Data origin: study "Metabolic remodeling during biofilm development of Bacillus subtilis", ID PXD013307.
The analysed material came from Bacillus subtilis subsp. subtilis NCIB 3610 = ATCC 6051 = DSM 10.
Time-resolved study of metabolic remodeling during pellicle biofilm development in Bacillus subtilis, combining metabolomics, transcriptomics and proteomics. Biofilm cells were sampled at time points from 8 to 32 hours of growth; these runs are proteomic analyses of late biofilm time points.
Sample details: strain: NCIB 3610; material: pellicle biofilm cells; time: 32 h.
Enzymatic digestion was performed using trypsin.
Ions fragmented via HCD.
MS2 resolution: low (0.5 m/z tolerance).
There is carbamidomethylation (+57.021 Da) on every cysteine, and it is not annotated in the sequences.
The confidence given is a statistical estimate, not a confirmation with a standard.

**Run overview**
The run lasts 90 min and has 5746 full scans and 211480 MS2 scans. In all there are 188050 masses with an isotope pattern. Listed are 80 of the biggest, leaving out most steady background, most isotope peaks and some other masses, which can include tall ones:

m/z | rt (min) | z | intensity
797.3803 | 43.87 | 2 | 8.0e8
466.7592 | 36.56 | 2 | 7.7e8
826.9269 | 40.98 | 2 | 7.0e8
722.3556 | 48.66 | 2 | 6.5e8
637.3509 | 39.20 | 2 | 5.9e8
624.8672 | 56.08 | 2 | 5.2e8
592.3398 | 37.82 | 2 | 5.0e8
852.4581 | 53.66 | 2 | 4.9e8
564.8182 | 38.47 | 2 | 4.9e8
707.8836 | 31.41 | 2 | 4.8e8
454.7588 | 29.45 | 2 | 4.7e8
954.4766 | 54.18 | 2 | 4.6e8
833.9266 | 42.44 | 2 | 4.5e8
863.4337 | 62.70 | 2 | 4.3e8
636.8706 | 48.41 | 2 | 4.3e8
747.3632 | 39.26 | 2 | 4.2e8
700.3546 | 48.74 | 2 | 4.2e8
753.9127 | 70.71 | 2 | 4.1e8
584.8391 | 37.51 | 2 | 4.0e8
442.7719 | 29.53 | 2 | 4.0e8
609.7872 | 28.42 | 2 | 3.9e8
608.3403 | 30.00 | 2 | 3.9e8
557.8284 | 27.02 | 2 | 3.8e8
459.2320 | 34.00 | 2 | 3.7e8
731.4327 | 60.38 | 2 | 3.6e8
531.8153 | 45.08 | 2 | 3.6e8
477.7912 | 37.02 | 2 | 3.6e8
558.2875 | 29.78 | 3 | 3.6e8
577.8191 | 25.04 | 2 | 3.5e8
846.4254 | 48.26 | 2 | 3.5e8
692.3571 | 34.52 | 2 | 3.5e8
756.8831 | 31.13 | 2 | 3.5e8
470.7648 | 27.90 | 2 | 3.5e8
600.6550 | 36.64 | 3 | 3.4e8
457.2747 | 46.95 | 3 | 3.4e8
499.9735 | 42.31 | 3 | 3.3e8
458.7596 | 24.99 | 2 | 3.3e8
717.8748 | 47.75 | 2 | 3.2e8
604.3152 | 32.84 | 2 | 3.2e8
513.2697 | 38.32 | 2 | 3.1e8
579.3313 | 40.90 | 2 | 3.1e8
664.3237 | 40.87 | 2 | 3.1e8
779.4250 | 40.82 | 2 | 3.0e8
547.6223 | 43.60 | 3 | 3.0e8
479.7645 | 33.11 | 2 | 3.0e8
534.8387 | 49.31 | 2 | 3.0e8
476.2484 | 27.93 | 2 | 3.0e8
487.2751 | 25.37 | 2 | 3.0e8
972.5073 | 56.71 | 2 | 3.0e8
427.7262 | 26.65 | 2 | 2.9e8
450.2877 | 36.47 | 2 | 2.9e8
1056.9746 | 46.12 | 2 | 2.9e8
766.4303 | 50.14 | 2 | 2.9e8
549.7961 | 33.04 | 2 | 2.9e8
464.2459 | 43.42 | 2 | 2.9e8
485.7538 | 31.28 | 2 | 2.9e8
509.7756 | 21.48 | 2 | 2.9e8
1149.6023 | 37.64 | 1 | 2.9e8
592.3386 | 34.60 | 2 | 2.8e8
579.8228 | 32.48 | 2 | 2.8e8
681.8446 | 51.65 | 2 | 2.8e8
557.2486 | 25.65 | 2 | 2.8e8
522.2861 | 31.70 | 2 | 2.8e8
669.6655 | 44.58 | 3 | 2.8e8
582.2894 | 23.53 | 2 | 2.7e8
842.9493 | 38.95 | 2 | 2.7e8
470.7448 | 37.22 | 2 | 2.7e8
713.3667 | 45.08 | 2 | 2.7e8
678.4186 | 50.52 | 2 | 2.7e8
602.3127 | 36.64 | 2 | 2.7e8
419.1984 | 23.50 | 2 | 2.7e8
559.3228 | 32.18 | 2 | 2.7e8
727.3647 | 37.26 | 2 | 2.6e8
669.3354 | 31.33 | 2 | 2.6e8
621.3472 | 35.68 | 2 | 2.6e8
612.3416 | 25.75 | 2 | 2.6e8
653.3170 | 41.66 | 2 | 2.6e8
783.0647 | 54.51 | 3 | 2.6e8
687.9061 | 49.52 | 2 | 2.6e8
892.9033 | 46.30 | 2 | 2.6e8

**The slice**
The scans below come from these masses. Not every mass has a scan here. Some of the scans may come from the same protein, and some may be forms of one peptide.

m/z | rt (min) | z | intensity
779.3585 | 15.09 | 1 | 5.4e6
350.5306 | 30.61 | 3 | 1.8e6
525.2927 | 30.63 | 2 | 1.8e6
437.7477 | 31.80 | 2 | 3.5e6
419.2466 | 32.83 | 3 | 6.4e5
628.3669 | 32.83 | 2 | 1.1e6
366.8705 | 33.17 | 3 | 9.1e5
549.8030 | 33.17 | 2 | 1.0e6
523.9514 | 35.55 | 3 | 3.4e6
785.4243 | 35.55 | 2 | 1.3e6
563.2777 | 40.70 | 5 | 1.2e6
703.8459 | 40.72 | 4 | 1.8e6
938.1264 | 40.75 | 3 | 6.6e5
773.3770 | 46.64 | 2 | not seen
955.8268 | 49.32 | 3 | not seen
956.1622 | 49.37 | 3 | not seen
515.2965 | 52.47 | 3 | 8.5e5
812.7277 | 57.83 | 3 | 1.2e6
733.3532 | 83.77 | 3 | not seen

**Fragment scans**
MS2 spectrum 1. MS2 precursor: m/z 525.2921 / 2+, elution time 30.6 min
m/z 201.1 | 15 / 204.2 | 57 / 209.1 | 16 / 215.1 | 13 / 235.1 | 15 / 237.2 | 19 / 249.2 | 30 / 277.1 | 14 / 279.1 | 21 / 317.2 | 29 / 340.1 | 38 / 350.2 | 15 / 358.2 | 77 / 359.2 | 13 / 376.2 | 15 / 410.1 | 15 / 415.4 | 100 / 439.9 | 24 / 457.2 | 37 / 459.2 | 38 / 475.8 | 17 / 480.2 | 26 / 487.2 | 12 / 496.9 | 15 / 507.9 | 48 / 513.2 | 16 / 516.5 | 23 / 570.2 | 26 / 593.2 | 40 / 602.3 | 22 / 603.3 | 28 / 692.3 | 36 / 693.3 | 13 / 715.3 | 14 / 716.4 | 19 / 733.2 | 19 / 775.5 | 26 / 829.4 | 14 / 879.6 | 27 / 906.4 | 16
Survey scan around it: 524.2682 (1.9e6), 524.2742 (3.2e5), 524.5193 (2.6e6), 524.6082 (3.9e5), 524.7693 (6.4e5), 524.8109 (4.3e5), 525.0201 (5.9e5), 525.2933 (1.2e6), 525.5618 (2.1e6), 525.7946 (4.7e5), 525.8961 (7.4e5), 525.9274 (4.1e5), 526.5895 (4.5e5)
Annotation: 204.2 is y2 +GK; 317.2 is y3 +I; 480.2 is y4 +Y; 593.2 is y5 +I; 692.3 is y6 +V; 829.4 is y7 +H; 415.4 is y7²⁺; 496.9 is y8²⁺ +Y; 358.2 is b3 +GYH; 457.2 is b4 +V; 570.2 is b5 +I; 733.2 is b6 +Y; 340.1 is b3-H2O; 715.3 is b6-H2O; 516.5 is parent-H2O²⁺; 359.2 is b3 13C; 693.3 is y6 13C
Putative peptide: GYHVIYIGK [0.99]
From: 4-hydroxy-3-methylbut-2-enyl diphosphate reductase (ispH, P54473)

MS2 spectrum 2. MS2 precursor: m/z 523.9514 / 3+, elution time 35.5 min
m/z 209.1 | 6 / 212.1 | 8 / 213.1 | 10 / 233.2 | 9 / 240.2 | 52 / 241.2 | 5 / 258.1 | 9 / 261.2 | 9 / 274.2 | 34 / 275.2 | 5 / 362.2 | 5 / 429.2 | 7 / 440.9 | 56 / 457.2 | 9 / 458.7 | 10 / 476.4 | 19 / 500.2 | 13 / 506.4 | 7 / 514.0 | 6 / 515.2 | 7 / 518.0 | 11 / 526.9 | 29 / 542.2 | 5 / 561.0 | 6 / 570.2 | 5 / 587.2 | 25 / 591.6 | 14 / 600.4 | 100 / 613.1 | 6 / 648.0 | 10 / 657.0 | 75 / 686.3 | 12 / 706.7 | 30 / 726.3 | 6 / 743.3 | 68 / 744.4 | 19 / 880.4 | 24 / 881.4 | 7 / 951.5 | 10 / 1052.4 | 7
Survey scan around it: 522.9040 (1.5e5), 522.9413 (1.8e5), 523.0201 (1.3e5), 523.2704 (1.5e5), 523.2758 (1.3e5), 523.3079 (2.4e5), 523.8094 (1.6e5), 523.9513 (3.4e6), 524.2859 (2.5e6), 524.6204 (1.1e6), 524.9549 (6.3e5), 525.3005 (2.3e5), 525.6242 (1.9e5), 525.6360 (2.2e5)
Annotation: 274.2 is y2 +VR; 500.2 is y4 +PE; 587.2 is y5 +S; 686.3 is y6 +V; 743.3 is y7 +G; 880.4 is y8 +H; 440.9 is y8²⁺; 951.5 is y9 +A; 476.4 is y9²⁺; 600.4 is y11²⁺ +FT; 657.0 is y12²⁺ +I; 706.7 is y13²⁺ +V; 258.1 is b3 +GTV; 570.2 is y5-NH3; 726.3 is y7-NH3; 648.0 is y12-H2O²⁺; 526.9 is y10²⁺ or b11-H2O²⁺; 744.4 is y7 13C; 881.4 is y8 13C
Putative peptide: GTVIFTAHGVSPEVR [0.99]
From: 4-hydroxy-3-methylbut-2-enyl diphosphate reductase (ispH, P54473)

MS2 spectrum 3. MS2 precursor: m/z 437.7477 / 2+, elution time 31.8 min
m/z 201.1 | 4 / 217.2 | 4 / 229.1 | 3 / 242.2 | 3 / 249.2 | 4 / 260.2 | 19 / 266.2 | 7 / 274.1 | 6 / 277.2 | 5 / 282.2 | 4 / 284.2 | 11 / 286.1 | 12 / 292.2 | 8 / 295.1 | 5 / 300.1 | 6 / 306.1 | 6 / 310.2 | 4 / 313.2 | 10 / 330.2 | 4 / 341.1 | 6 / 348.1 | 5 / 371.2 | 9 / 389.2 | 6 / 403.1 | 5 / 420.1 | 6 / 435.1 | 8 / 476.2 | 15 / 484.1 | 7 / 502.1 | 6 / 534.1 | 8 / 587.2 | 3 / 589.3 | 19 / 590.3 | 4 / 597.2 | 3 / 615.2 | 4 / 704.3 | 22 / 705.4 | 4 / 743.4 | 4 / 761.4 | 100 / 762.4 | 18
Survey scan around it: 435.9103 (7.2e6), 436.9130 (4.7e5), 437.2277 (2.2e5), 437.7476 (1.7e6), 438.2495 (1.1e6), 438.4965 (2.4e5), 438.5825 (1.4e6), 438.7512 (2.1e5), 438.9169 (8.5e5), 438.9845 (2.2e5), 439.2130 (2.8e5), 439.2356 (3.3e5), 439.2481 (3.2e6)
Annotation: 260.2 is y2 +LK; 389.2 is y3 +E; 476.2 is y4 +S; 589.3 is y5 +L; 295.1 is y5²⁺; 704.3 is y6 +D; 761.4 is y7 +G; 286.1 is b3 +IGD; 615.2 is b6 +LSE; 242.2 is y2-H2O; 743.4 is y7-H2O; 597.2 is b6-H2O; 371.2 is y3-H2O or a4; 590.3 is y5 13C; 705.4 is y6 13C; 762.4 is y7 13C
Putative peptide: IGDLSELK [0.99]
From: 4-hydroxy-3-methylbut-2-enyl diphosphate reductase (ispH, P54473)

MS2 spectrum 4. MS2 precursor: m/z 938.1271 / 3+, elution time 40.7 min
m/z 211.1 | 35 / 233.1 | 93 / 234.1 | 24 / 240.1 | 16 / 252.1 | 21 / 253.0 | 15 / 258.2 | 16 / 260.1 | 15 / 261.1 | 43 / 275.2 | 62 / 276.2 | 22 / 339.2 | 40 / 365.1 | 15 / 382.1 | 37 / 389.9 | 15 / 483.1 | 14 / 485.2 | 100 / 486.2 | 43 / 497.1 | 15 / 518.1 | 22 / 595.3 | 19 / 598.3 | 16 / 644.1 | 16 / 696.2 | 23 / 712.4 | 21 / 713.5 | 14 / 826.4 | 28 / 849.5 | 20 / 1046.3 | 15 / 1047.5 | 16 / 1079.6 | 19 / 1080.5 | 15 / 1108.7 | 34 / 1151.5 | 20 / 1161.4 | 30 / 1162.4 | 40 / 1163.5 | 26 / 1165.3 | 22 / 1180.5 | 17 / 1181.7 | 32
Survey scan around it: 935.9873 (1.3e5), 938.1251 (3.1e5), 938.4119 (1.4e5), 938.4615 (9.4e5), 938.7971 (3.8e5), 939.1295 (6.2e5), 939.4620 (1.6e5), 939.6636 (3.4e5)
Annotation: 275.2 is y2 +KK; 485.2 is y4 +PL; 598.3 is y5 +I; 712.4 is y6 +N; 849.5 is y7 +H; 1079.6 is y9 +TE; 1180.5 is y10 +T; 826.4 is y14²⁺; 261.1 is b2 +FL; 518.1 is b4 +EQ; 1046.3 is b8; 1161.4 is b9 +D; 258.2 is y2-NH3; 233.1 is a2; 486.2 is y4 13C; 1080.5 is y9 13C
Putative peptide: FLEQFDHEDPSTWTTEHNIPLKK [0.99]
From: 4-hydroxy-3-methylbut-2-enyl diphosphate reductase (ispH, P54473)

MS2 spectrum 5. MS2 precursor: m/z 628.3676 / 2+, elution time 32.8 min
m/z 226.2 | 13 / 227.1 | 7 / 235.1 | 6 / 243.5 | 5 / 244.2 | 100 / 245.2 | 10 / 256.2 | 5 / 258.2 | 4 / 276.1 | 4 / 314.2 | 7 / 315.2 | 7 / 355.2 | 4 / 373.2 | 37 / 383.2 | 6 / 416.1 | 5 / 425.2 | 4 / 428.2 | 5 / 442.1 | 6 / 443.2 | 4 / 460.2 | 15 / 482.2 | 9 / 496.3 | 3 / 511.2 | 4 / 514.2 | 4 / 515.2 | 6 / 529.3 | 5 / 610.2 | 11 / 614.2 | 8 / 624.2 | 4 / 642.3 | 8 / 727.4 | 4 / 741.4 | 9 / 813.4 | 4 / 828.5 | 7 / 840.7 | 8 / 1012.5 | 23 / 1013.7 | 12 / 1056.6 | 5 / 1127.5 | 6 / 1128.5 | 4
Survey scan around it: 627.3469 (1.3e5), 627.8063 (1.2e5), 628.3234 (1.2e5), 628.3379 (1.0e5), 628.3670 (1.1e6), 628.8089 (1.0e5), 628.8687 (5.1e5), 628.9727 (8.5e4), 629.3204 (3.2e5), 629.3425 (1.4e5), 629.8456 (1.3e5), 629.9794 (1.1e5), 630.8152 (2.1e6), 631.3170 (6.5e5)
Annotation: 244.2 is y2 +PK; 416.1 is y4 +GD; 515.2 is y5 +V; 614.2 is y6 +V; 727.4 is y7 +I; 828.5 is y8 +T; 1056.6 is y10 +DL; 1127.5 is y11 +A; 428.2 is b4; 529.3 is b5 +T; 642.3 is b6 +I; 741.4 is b7 +V; 1012.5 is b10 +VGD; 226.2 is y2-H2O; 355.2 is y7-H2O²⁺; 511.2 is b5-H2O; 624.2 is b6-H2O; 1013.7 is b10 13C; 1128.5 is y11 13C
Putative peptide: KADLTIVVGDPK [0.99]
From: 4-hydroxy-3-methylbut-2-enyl diphosphate reductase (ispH, P54473)

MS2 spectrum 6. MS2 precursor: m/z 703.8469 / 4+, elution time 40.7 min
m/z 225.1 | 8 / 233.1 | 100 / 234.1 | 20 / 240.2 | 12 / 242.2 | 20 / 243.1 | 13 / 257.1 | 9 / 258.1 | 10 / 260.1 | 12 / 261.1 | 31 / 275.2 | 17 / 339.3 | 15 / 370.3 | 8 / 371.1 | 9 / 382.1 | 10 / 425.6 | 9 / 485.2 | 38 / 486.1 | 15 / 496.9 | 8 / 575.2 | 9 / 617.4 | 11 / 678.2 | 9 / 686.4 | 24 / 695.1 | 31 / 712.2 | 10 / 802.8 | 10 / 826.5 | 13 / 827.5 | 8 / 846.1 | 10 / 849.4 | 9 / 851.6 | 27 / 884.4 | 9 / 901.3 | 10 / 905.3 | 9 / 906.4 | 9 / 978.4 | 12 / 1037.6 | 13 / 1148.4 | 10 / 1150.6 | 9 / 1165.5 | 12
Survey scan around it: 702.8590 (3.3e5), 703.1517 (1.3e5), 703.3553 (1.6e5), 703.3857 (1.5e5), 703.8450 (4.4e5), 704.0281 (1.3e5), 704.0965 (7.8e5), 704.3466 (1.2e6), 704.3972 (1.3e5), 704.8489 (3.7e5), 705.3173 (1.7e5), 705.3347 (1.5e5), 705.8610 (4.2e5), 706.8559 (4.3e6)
The same neutral mass as scan 4, at another charge and at about the same time. Recurring here: that scan's b2, y2, y4, y6, y7 and y14²⁺.
Annotation: 275.2 is y2 +KK; 485.2 is y4 +PL; 712.2 is y6 +NI; 849.4 is y7 +H; 978.4 is y8 +E; 826.5 is y14²⁺; 884.4 is y15²⁺ +D; 1148.4 is y19²⁺; 851.6 is y21³⁺ +EQ; 261.1 is b2 +FL; 257.1 is y2-H2O; 371.1 is y3-NH3; 233.1 is a2; 486.1 is y4 13C
Putative peptide: FLEQFDHEDPSTWTTEHNIPLKK [0.90]
From: 4-hydroxy-3-methylbut-2-enyl diphosphate reductase (ispH, P54473)

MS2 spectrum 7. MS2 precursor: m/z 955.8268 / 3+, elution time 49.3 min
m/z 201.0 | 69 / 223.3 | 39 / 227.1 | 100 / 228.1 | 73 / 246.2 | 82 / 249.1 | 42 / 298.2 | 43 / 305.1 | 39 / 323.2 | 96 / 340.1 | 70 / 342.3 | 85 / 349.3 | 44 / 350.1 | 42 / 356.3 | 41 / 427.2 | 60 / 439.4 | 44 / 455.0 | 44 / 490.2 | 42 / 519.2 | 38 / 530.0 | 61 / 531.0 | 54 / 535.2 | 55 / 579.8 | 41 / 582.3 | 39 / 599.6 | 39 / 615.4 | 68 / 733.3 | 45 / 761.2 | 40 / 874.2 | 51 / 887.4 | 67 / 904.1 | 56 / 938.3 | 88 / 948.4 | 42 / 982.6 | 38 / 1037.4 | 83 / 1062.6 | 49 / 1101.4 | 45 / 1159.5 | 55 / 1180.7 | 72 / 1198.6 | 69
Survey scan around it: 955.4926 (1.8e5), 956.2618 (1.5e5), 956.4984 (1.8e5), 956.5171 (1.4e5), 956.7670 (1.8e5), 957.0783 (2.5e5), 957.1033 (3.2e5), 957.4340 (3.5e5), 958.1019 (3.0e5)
Annotation: 246.2 is y2 +VK; 490.2 is y4 +ED; 948.4 is y8; 1198.6 is y10 +HL; 904.1 is y16²⁺; 1159.5 is y22²⁺; 323.2 is b3 +KGH; 579.8 is b12²⁺; 615.4 is b13²⁺ +A
Putative peptide: KGHPEPEGAVGVAPEIVHLVETEEDVK [0.90]
From: 4-hydroxy-3-methylbut-2-enyl diphosphate reductase (ispH, P54473)

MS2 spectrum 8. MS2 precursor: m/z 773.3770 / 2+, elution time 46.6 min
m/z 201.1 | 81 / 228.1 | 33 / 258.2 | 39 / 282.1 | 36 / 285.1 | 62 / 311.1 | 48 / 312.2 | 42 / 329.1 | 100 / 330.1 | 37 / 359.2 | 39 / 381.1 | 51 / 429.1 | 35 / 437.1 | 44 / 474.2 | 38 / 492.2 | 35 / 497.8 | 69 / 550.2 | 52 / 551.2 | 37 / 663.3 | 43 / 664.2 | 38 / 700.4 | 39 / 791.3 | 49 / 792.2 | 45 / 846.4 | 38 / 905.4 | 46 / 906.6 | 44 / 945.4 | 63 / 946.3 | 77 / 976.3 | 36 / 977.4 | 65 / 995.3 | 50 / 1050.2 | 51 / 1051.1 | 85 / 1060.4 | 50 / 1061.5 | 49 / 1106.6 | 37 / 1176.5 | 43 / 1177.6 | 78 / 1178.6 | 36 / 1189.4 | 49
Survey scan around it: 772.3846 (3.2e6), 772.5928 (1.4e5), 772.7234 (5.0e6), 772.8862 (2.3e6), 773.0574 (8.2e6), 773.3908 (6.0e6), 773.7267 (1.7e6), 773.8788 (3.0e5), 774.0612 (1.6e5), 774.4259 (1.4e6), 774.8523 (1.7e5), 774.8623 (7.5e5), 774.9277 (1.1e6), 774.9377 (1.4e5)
Annotation: 846.4 is y8; 945.4 is y9 +V; 663.3 is y12²⁺ +CYG; 381.1 is b3 +GYC; 700.4 is b6 +YGV
Putative peptide: GYCYGVVDAMVIAK [0.90]
From: 4-hydroxy-3-methylbut-2-enyl diphosphate reductase (ispH, P54473)

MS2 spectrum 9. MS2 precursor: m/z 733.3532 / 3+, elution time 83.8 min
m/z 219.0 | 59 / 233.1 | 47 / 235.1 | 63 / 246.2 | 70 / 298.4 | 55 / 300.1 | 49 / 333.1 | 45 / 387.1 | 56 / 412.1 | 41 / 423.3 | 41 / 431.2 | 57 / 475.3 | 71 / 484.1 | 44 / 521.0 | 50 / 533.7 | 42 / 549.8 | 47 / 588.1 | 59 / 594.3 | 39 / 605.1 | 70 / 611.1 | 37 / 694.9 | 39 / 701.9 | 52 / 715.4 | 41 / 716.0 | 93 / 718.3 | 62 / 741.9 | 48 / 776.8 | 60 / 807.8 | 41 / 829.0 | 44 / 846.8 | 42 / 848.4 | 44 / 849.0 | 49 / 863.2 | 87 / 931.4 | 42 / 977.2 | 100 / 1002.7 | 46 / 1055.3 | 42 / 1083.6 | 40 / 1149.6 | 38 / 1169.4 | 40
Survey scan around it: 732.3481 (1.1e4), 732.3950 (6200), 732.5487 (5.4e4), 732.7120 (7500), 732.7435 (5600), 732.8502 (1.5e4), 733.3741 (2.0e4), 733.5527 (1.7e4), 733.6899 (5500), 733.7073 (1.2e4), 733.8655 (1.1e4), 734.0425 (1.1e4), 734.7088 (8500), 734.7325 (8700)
Annotation: none made
Putative peptide: no reliable match

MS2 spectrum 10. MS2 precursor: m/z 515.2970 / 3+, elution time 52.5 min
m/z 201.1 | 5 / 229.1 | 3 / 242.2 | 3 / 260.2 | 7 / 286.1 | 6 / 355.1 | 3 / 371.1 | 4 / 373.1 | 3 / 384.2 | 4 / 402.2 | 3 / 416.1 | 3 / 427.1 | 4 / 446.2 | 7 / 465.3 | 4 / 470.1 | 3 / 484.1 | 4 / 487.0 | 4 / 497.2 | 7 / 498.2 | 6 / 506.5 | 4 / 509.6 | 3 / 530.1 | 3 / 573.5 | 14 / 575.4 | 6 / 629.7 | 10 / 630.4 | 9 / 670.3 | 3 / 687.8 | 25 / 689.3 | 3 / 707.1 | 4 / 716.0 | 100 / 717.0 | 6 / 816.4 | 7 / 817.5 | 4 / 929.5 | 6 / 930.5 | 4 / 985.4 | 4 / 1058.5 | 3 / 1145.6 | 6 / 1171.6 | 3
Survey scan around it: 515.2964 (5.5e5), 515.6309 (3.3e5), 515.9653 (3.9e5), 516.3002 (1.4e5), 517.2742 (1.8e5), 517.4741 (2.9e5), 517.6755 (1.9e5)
Compared with scan 3, this peptide measures about 669.39 Da heavier. The peaks in common include scan 3's b3 and y2. Shifted by that mass, divided by the ion's charge: that scan's y3 to 1058.5 (y8 here), y4 to 1145.6 (y9 here), y5²⁺ to 629.7 (y10²⁺ here).
Annotation: 260.2 is y2 +LK; 446.2 is y3 +W; 575.4 is y4 +E; 816.4 is y6 +KL; 929.5 is y7 +L; 465.3 is y7²⁺; 1058.5 is y8 +E; 1145.6 is y9 +S; 573.5 is y9²⁺; 629.7 is y10²⁺ +L; 687.8 is y11²⁺ +D; 716.0 is y12²⁺ +G; 286.1 is b3 +IGD; 242.2 is y2-H2O; 817.5 is y6 13C; 930.5 is y7 13C
Putative peptide: IGDLSELKLEWLK [0.99]
From: 4-hydroxy-3-methylbut-2-enyl diphosphate reductase (ispH, P54473)

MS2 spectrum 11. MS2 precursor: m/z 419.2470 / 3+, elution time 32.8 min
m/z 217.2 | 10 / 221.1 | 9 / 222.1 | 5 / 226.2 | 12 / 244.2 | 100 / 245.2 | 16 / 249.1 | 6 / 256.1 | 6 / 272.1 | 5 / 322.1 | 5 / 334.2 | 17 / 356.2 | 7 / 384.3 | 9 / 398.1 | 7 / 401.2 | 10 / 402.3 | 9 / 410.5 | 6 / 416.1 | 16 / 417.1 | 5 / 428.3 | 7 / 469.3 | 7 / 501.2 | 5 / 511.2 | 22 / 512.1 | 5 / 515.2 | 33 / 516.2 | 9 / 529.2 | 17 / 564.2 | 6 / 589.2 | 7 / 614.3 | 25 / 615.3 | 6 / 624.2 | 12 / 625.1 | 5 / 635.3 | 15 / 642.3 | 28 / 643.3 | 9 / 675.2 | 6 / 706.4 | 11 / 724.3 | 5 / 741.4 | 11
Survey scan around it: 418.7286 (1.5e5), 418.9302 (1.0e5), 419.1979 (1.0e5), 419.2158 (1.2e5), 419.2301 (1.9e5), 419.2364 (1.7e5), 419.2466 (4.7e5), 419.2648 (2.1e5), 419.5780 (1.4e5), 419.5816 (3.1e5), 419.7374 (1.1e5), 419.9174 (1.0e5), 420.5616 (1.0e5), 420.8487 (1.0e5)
The same neutral mass as scan 5, at another charge and at about the same time. Recurring here: scan 5's b4, b5, b6, b7, y2, y4, y5 and y6.
Annotation: 244.2 is y2 +PK; 416.1 is y4 +GD; 515.2 is y5 +V; 614.3 is y6 +V; 564.2 is y11²⁺; 428.3 is b4; 529.2 is b5 +T; 642.3 is b6 +I; 741.4 is b7 +V; 226.2 is y2-H2O; 398.1 is y4-H2O; 511.2 is b5-H2O; 417.1 is y4 13C; 516.2 is y5 13C; 615.3 is y6 13C; 643.3 is b6 13C
Putative peptide: KADLTIVVGDPK [0.99]
From: 4-hydroxy-3-methylbut-2-enyl diphosphate reductase (ispH, P54473)

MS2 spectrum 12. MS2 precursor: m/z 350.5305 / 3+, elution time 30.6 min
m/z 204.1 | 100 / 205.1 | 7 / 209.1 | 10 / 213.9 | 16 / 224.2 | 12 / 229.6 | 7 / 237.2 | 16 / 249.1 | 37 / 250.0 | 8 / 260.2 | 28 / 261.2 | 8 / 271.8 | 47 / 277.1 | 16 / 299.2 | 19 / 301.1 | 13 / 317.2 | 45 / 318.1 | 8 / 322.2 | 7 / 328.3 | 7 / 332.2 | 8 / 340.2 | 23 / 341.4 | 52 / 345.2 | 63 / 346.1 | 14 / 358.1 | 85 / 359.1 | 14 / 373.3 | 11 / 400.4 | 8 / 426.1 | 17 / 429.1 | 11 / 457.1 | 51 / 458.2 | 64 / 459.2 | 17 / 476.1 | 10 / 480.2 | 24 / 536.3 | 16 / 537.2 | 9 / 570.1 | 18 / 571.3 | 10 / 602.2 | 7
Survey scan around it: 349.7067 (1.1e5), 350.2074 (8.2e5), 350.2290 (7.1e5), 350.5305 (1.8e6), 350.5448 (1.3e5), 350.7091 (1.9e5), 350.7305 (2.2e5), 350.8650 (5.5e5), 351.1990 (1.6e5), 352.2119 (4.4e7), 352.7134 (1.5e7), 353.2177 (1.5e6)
The same neutral mass as scan 1, in a different charge state and at about the same time. The peaks in common include scan 1's b3, b4, y2, y3 and y4.
Annotation: 204.1 is y2 +GK; 317.2 is y3 +I; 480.2 is y4 +Y; 358.1 is b3 +GYH; 457.1 is b4 +V; 229.6 is b4²⁺; 299.2 is y3-H2O; 359.1 is b3 13C
Putative peptide: GYHVIYIGK [0.95]
From: 4-hydroxy-3-methylbut-2-enyl diphosphate reductase (ispH, P54473)

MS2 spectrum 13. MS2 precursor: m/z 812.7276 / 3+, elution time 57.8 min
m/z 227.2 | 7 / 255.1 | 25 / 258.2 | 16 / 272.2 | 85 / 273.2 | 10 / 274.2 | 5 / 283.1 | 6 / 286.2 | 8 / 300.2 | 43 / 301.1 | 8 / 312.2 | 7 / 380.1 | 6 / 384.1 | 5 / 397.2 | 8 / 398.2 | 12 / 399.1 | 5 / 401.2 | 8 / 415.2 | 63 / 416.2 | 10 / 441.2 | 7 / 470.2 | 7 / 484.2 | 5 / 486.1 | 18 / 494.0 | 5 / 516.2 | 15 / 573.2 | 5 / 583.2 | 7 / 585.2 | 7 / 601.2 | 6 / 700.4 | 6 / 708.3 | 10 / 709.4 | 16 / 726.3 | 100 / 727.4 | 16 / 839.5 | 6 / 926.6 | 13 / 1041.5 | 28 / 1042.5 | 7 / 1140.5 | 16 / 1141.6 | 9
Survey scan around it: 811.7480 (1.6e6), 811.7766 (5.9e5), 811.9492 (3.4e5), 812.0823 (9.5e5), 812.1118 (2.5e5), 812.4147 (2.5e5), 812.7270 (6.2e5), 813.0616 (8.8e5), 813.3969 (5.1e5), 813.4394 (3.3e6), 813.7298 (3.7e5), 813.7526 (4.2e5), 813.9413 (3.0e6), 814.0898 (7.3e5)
Annotation: none made
Putative peptide: no reliable match

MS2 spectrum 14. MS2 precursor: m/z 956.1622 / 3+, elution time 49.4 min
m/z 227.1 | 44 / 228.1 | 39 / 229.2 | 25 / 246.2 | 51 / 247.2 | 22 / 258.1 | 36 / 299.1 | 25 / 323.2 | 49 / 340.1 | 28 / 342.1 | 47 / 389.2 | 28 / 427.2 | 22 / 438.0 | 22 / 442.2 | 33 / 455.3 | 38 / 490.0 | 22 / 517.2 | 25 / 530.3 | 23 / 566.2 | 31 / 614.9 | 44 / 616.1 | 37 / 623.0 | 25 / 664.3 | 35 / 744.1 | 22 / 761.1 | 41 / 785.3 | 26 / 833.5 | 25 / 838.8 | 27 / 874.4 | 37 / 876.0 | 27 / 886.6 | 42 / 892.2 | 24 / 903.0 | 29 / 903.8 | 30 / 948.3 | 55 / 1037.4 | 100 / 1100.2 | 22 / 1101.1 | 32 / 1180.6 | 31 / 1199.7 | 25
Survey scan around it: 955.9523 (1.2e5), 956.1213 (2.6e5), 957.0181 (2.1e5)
Annotation: 246.2 is y2 +VK; 948.3 is y8; 323.2 is b3 +KGH; 530.3 is b11²⁺; 664.3 is b14²⁺ +VAP; 785.3 is b16²⁺ +EI; 903.0 is b18²⁺ +VH; 874.4 is b25³⁺
Putative peptide: KGHPEPEGAVGVAPEIVHLVETEEDVK at M+1 [0.90]
From: 4-hydroxy-3-methylbut-2-enyl diphosphate reductase (ispH, P54473)

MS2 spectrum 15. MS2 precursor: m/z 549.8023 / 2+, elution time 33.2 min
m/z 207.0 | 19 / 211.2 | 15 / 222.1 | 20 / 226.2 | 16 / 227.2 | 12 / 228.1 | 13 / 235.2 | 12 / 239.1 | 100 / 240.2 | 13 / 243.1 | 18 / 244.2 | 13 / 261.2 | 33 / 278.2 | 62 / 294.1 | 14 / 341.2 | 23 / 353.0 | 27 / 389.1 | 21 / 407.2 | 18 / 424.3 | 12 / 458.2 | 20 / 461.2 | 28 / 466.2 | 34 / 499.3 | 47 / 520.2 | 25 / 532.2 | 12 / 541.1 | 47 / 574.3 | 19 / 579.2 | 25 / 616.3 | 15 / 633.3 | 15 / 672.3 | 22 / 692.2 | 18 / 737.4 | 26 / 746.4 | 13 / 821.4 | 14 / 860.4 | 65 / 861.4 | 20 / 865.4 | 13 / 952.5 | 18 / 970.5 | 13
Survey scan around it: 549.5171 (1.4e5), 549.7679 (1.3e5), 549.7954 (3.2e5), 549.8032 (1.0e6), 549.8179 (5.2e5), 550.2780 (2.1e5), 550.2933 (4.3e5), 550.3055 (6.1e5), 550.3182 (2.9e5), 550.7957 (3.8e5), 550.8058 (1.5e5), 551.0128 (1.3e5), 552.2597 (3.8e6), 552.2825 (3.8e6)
Annotation: 278.2 is y2 +MK; 407.2 is y3 +E; 520.2 is y4 +L; 633.3 is y5 +I; 746.4 is y6 +L; 860.4 is y7 +N; 499.3 is y8²⁺ +H; 239.1 is b2 +TH; 353.0 is b3 +N; 466.2 is b4 +L; 579.2 is b5 +I; 692.2 is b6 +L; 821.4 is b7 +E; 952.5 is b8 +M; 389.1 is y3-H2O; 616.3 is y5-NH3; 211.2 is a2; 541.1 is parent-H2O²⁺; 861.4 is y7 13C
Putative peptide: THNLILEMK [0.99]
From: 4-hydroxy-3-methylbut-2-enyl diphosphate reductase (ispH, P54473)

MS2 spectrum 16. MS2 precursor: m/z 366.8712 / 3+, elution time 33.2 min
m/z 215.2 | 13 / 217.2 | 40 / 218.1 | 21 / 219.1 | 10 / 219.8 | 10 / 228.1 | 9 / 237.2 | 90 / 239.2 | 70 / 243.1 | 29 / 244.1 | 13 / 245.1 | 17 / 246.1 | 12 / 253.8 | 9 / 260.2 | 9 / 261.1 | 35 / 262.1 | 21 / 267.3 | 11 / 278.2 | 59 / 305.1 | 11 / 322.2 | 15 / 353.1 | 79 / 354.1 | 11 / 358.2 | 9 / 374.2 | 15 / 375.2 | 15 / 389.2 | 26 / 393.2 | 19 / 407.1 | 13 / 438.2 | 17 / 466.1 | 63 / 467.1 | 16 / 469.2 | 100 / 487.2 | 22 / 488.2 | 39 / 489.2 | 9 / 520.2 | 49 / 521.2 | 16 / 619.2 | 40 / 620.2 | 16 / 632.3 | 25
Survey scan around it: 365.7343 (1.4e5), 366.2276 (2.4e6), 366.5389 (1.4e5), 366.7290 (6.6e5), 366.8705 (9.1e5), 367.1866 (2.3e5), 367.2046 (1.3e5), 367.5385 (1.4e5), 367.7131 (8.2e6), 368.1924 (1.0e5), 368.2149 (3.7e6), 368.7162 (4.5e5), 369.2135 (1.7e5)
The same neutral mass as scan 15, at another charge and at about the same time. The peaks in common include that scan's b2, b3, b4, y2, y3 and y4.
Annotation: 278.2 is y2 +MK; 407.1 is y3 +E; 520.2 is y4 +L; 374.2 is y6²⁺ +LI; 239.2 is b2 +TH; 353.1 is b3 +N; 466.1 is b4 +L; 260.2 is y2-H2O; 389.2 is y3-H2O; 261.1 is y4²⁺ or y2-NH3; 354.1 is b3 13C; 467.1 is b4 13C; 521.2 is y4 13C
Putative peptide: THNLILEMK [0.99]
From: 4-hydroxy-3-methylbut-2-enyl diphosphate reductase (ispH, P54473)

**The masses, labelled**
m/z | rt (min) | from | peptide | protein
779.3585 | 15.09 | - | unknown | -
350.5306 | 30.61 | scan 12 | GYHVIYIGK | ispH
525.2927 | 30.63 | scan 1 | GYHVIYIGK | ispH
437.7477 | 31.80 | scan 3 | IGDLSELK | ispH
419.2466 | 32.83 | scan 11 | KADLTIVVGDPK | ispH
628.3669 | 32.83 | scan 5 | KADLTIVVGDPK | ispH
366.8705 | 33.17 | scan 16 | THNLILEMK | ispH
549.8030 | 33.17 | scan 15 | THNLILEMK | ispH
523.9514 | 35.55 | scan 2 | GTVIFTAHGVSPEVR | ispH
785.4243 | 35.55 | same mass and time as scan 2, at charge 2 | GTVIFTAHGVSPEVR | ispH
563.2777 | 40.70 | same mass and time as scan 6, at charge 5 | FLEQFDHEDPSTWTTEHNIPLKK | ispH
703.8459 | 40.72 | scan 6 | FLEQFDHEDPSTWTTEHNIPLKK | ispH
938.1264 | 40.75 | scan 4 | FLEQFDHEDPSTWTTEHNIPLKK | ispH
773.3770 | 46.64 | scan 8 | GYCYGVVDAMVIAK | ispH
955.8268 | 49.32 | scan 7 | KGHPEPEGAVGVAPEIVHLVETEEDVK | ispH
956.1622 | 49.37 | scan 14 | KGHPEPEGAVGVAPEIVHLVETEEDVK at M+1 | ispH
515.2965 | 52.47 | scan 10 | IGDLSELKLEWLK | ispH
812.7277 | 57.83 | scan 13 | unknown | -
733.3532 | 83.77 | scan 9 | unknown | -

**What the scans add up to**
- Scans 1, 2, 3, 4, 5, 6, 7, 8, 10, 11, 12, 14, 15 and 16: 9 peptides of 4-hydroxy-3-methylbut-2-enyl diphosphate reductase (ispH, P54473). These scans cover residues 10-23, 74-88, 109-117, 120-155, 214-225, 247-259 and 283-305 of its 314 residues.